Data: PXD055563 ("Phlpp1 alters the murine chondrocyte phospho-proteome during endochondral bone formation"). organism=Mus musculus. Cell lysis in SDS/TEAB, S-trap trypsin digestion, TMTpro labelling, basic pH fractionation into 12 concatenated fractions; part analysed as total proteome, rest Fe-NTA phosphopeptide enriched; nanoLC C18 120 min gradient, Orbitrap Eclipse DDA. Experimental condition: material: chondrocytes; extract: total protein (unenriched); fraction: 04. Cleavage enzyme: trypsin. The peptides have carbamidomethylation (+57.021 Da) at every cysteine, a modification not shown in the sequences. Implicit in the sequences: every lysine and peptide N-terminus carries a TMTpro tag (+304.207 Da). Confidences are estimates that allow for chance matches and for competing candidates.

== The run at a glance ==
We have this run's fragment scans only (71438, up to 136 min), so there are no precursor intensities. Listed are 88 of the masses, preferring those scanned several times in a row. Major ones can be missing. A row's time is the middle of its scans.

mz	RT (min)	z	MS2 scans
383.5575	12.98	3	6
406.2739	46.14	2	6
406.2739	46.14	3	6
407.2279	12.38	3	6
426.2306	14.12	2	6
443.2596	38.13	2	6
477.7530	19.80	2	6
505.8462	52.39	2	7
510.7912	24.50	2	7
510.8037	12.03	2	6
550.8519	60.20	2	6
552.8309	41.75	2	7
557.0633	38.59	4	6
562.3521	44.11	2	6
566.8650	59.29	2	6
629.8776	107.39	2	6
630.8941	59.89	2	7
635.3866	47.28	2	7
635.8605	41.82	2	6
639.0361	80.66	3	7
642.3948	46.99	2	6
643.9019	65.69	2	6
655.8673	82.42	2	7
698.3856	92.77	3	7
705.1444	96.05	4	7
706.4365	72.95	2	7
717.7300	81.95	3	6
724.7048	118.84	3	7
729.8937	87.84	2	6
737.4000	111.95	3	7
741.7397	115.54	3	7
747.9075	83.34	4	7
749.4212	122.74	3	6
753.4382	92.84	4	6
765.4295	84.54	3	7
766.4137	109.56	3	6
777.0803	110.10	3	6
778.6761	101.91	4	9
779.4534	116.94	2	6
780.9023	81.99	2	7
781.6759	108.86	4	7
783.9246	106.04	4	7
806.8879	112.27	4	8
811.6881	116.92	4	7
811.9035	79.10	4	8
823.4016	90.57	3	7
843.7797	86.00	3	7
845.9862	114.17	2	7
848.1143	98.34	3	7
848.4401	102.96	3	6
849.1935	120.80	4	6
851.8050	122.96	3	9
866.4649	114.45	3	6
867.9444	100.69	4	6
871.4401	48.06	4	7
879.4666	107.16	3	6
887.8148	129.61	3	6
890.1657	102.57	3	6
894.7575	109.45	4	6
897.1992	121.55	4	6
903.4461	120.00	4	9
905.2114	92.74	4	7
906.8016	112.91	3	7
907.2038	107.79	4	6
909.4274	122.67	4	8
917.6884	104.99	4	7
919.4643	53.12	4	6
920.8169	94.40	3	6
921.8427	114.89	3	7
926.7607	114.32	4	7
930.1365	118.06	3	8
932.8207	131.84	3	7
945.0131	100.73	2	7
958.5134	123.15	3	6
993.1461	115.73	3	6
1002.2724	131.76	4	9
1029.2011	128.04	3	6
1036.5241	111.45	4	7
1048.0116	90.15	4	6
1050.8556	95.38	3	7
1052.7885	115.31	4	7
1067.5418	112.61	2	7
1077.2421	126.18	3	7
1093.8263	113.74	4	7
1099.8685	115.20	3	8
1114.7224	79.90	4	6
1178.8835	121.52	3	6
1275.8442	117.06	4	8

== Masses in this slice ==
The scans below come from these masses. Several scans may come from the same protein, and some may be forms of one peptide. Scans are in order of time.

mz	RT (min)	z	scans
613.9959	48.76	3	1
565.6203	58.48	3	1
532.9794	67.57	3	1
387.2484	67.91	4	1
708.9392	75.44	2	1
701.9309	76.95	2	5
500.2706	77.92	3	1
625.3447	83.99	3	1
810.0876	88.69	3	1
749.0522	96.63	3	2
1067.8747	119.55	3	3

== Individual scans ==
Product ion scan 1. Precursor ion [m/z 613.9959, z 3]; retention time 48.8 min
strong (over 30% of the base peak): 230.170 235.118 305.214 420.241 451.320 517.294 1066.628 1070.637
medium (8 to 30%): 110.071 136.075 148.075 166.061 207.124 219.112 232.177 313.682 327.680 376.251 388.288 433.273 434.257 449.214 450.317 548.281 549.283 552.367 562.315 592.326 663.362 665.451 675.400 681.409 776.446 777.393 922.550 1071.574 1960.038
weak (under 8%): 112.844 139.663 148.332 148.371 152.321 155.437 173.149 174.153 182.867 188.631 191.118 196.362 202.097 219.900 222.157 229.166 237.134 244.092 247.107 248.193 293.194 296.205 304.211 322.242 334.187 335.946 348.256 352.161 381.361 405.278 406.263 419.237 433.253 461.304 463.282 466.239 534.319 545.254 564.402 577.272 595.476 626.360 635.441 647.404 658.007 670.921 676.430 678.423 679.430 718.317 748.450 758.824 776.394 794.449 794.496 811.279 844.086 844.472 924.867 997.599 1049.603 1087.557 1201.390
Possible peptides:
1. DPHVDQYETK: 99%
Protein: EH domain-binding protein 1-like protein 1 (Ehbp1l1, Q99MS7)
Labelled peaks: 110.071 [imm. H], 136.075 [imm. Y], 305.214 [whole tag], 327.680 [b3++], 334.187 [int PHV], 352.161 [int HVD], 420.241 [b1], 449.214 [int PHVD], 451.320 [y1], 517.294 [b2], 552.367 [y2], 577.272 [int PHVDQ], 626.360 [a3], 681.409 [y3], 844.472 [y4], 1087.557 [y6]

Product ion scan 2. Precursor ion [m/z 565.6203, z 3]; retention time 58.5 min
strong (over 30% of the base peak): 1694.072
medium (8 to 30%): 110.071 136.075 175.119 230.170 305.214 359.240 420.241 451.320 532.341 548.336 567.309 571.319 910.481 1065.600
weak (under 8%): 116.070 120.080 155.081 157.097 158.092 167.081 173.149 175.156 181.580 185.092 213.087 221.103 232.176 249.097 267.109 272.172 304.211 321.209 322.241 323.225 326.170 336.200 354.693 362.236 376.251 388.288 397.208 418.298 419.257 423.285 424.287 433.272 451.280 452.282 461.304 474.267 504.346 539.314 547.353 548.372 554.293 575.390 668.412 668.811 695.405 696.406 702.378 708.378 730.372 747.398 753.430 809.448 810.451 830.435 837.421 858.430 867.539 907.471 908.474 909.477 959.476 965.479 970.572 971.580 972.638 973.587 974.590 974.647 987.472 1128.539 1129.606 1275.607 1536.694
Possible peptides:
1. N(deam)FYQEHPDLAR: 99%
Protein: Probable ATP-dependent RNA helicase DDX5 (Ddx5, Q61656)
Labelled peaks: 110.071 [imm. H], 120.080 [imm. F], 136.075 [imm. Y], 158.092 [y1-NH3], 175.119 [y1], 305.214 [whole tag], 326.170 [int PDL], 354.693 [y6++], 359.240 [y3], 397.208 [int PDLA], 420.241 [b1], 474.267 [y4], 539.314 [a2], 554.293 [y5-NH3], 567.309 [b2], 571.319 [y5], 668.811 [b8++], 702.378 [a3], 708.378 [y6], 730.372 [b3], 830.435 [a4], 837.421 [y7], 858.430 [b4], 959.476 [a5], 965.479 [y8], 987.472 [b5], 1128.539 [y9], 1275.607 [y10]

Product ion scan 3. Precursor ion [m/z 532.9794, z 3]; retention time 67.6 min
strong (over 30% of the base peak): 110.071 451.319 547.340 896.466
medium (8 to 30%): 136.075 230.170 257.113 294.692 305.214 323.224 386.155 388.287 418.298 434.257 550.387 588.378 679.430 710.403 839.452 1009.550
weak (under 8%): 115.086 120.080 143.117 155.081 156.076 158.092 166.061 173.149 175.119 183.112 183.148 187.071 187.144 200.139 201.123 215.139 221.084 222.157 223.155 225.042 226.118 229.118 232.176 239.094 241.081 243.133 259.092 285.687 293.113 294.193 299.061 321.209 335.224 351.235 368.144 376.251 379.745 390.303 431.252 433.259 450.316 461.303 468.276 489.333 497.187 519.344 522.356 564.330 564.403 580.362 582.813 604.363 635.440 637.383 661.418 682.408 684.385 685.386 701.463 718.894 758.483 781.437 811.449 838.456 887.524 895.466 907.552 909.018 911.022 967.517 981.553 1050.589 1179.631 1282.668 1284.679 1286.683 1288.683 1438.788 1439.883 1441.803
Possible peptides:
1. LEYEGLHK: 99%
Protein: E3 ubiquitin-protein ligase MYCBP2 (Mycbp2, Q7TPH6)
Labelled peaks: 110.071 [imm. H], 136.075 [imm. Y], 187.071 [int EG], 293.113 [int EY], 294.692 [y2++], 305.214 [whole tag], 351.235 [y3++], 379.745 [y4++], 390.303 [a1], 418.298 [b1], 451.319 [y1], 519.344 [a2], 547.340 [b2], 588.378 [y2], 682.408 [a3], 701.463 [y3], 710.403 [b3], 758.483 [y4], 811.449 [a4], 839.452 [b4], 887.524 [y5], 896.466 [b5], 981.553 [a6], 1009.550 [b6], 1050.589 [y6], 1179.631 [y7]

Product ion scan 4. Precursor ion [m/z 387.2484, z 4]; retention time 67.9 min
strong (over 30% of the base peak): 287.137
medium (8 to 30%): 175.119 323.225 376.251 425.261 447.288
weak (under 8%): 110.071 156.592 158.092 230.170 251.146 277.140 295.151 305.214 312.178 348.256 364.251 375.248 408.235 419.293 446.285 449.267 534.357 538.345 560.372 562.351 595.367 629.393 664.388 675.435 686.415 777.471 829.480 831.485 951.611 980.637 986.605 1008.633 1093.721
Possible peptides: no confident match

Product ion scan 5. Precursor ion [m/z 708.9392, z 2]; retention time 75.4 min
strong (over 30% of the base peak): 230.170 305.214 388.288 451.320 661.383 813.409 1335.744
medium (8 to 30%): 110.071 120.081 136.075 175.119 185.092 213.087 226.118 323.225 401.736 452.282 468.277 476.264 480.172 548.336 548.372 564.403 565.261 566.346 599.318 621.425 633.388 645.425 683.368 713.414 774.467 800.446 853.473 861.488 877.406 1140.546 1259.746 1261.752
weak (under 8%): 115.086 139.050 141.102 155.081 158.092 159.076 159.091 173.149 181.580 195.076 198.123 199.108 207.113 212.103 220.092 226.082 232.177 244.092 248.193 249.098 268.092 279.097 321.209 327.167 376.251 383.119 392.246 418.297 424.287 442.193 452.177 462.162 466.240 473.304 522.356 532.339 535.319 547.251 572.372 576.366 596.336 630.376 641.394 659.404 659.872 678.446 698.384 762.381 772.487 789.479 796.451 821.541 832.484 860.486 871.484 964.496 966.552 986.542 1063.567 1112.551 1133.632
Possible peptides:
1. YQSLGIK: 99%
Protein: E3 ubiquitin-protein ligase MYCBP2 (Mycbp2, Q7TPH6)
Labelled peaks: 136.075 [imm. Y], 305.214 [whole tag], 451.320 [y1], 468.277 [b1], 564.403 [y2], 596.336 [b2], 621.425 [y3], 683.368 [b3], 796.451 [b4], 821.541 [y5], 853.473 [b5], 966.552 [b6]

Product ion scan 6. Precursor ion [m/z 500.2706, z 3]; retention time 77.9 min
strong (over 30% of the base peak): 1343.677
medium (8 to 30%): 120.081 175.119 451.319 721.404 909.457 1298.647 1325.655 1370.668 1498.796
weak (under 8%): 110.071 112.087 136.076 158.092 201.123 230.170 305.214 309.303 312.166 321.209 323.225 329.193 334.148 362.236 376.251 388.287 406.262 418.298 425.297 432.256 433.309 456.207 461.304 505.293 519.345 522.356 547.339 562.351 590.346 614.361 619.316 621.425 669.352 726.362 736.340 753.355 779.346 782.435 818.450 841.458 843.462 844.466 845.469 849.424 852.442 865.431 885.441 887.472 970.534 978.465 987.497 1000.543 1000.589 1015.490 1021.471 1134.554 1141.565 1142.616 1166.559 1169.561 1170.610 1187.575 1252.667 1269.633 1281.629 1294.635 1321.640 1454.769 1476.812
Possible peptides:
1. GVEICIATPGR with a sodium ion in place of a proton (+21.982 Da) (unlocalised): 40%
Protein: Probable ATP-dependent RNA helicase DDX5 (Ddx5, Q61656) (or a close relative), if the peptide is right
Labelled peaks: 112.087 [imm. R-NH3], 158.092 [y1-NH3], 175.119 [y1], 305.214 [whole tag], 312.166 [y3-NH3], 329.193 [y3], 362.236 [b1], 433.309 [a2], 461.304 [b2], 614.361 [y6], 885.441 [b5], 887.472 [y8], 1021.471 [y9-NH3], 1142.616 [a8], 1170.610 [b8], 1498.796 [precursor]

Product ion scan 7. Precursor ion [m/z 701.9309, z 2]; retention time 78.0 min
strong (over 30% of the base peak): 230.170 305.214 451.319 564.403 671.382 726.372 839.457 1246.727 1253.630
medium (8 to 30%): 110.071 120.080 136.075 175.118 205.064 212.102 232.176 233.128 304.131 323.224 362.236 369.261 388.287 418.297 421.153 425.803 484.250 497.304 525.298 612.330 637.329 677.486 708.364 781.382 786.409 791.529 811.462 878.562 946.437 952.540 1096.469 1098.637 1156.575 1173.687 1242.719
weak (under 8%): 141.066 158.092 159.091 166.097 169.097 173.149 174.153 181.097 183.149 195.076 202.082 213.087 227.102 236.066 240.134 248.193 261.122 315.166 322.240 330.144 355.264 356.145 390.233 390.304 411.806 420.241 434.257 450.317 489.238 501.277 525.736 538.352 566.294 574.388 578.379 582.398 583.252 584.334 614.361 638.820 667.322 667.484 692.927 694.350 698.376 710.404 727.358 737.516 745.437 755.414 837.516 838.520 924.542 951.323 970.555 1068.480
Possible peptides:
1. GYSNLLK: 99%
Protein: Probable ATP-dependent RNA helicase DDX5 (Ddx5, Q61656)
Labelled peaks: 136.075 [imm. Y], 305.214 [whole tag], 315.166 [int SNL], 362.236 [b1], 451.319 [y1], 497.304 [a2], 525.298 [b2], 564.403 [y2], 584.334 [a3], 612.330 [b3], 677.486 [y3], 692.927 [precursor-H2O++], 698.376 [a4], 708.364 [b4-H2O], 726.372 [b4], 791.529 [y4], 811.462 [a5], 839.457 [b5], 878.562 [y5], 924.542 [a6], 952.540 [b6]

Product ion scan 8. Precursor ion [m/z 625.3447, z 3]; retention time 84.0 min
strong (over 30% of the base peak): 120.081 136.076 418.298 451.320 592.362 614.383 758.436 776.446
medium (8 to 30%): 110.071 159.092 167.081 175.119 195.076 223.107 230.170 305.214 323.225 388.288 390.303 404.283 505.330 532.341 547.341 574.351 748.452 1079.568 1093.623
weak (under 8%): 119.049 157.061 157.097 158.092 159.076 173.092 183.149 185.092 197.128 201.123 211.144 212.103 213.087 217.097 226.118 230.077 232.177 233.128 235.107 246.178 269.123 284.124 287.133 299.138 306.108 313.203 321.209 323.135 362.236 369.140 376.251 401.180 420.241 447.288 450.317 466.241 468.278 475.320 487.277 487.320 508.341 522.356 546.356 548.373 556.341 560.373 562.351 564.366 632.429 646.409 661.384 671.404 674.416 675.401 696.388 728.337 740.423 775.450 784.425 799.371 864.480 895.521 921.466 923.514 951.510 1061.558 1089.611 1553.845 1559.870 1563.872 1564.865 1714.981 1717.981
Possible peptides:
1. ISSPSFSSYYK: 99%
Protein: DnaJ homolog subfamily C member 15 (Dnajc15, Q78YY6)
Labelled peaks: 120.081 [imm. F], 136.076 [imm. Y], 157.097 [int SP-CO], 167.081 [int SP-H2O], 185.092 [int SP], 217.097 [int SF-H2O], 235.107 [int SF], 305.214 [whole tag], 390.303 [a1], 418.298 [b1], 451.320 [y1], 487.320 [b2-H2O], 505.330 [b2], 564.366 [a3], 574.351 [b3-H2O], 592.362 [b3], 614.383 [y2], 671.404 [b4-H2O], 748.452 [a5], 758.436 [b5-H2O], 776.446 [b5], 864.480 [y4], 895.521 [a6], 923.514 [b6], 951.510 [y5], 1079.568 [b8-H2O]

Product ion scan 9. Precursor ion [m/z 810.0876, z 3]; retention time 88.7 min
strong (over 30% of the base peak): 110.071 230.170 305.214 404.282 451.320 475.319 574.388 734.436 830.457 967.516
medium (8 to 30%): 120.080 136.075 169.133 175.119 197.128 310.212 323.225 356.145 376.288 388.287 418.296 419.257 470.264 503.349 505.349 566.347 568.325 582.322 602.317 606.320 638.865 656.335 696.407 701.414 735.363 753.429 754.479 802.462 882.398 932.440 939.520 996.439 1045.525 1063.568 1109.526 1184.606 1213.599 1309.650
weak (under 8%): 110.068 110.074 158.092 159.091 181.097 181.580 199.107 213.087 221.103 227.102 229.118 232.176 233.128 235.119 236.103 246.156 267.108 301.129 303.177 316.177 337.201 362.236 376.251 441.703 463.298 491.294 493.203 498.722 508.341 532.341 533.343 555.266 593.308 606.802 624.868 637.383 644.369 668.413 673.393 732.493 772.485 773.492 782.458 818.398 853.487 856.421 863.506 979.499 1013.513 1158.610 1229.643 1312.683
Possible peptides:
1. WDEM(ox)NILATYHPADK: 99%
Protein: Protein phosphatase inhibitor 2 (Ppp1r2, Q9DCL8)
Labelled peaks: 110.071 [imm. H], 136.075 [imm. Y], 159.091 [imm. W], 305.214 [whole tag], 451.320 [y1], 463.298 [a1], 491.294 [b1], 566.347 [y2], 606.320 [b2], 637.383 [y3], 734.436 [y4], 735.363 [b3], 818.398 [b4-CH4SO], 853.487 [y5-H2O], 882.398 [b4], 932.440 [b5-CH4SO], 996.439 [b5], 1045.525 [b6-CH4SO], 1109.526 [b6], 1158.610 [b7-CH4SO], 1229.643 [b8-CH4SO]

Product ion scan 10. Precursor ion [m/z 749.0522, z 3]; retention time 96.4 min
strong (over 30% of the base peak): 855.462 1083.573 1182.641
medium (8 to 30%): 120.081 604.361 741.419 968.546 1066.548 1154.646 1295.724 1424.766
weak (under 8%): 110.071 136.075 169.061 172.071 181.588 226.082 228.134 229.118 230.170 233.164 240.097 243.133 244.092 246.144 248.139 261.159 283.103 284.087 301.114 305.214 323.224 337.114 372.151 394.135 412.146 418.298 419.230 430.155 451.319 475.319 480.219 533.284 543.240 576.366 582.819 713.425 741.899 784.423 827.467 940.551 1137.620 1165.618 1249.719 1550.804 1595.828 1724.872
Possible peptides: unknown

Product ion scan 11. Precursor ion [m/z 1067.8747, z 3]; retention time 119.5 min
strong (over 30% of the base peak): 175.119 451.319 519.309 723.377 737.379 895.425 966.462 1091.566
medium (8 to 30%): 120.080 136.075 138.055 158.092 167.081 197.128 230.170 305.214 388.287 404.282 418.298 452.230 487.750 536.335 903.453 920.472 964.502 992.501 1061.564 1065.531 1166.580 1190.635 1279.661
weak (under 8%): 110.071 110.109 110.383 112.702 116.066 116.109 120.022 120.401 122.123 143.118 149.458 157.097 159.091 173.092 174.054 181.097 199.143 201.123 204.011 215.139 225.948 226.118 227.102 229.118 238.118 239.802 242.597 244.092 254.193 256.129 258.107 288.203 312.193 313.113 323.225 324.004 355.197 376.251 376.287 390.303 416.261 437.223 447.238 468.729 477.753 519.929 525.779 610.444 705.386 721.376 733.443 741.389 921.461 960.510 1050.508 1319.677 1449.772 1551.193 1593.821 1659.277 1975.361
Possible peptides: unidentified

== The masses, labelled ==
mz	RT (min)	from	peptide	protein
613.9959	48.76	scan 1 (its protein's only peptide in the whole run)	DPHVDQYETK	Ehbp1l1 (rests on one peptide)
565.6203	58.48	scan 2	N(deam)FYQEHPDLAR	Ddx5
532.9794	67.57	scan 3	LEYEGLHK	Mycbp2
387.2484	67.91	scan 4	unknown	-
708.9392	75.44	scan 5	YQSLGIK	Mycbp2
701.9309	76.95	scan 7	GYSNLLK	Ddx5
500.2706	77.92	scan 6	GVEICIATPGR with a sodium ion in place of a proton (+21.982 Da) (unlocalised) (only a guess)	Ddx5 (or a close relative), if the peptide is right
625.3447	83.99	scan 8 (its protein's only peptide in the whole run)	ISSPSFSSYYK	Dnajc15 (rests on one peptide)
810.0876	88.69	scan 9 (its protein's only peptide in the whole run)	WDEM(ox)NILATYHPADK	Ppp1r2 (rests on one peptide)
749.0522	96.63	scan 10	unknown	-
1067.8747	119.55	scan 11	unknown	-

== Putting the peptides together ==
- Scans 2 and 7: 2 peptides of Probable ATP-dependent RNA helicase DDX5 (Ddx5, Q61656). These scans cover residues 57-67 and 517-523 of its 614 residues. Scan 6 may belong here too.
- Scans 3 and 5: 2 peptides of E3 ubiquitin-protein ligase MYCBP2 (Mycbp2, Q7TPH6). These scans cover residues 556-562 and 4580-4587 of its 4749 residues.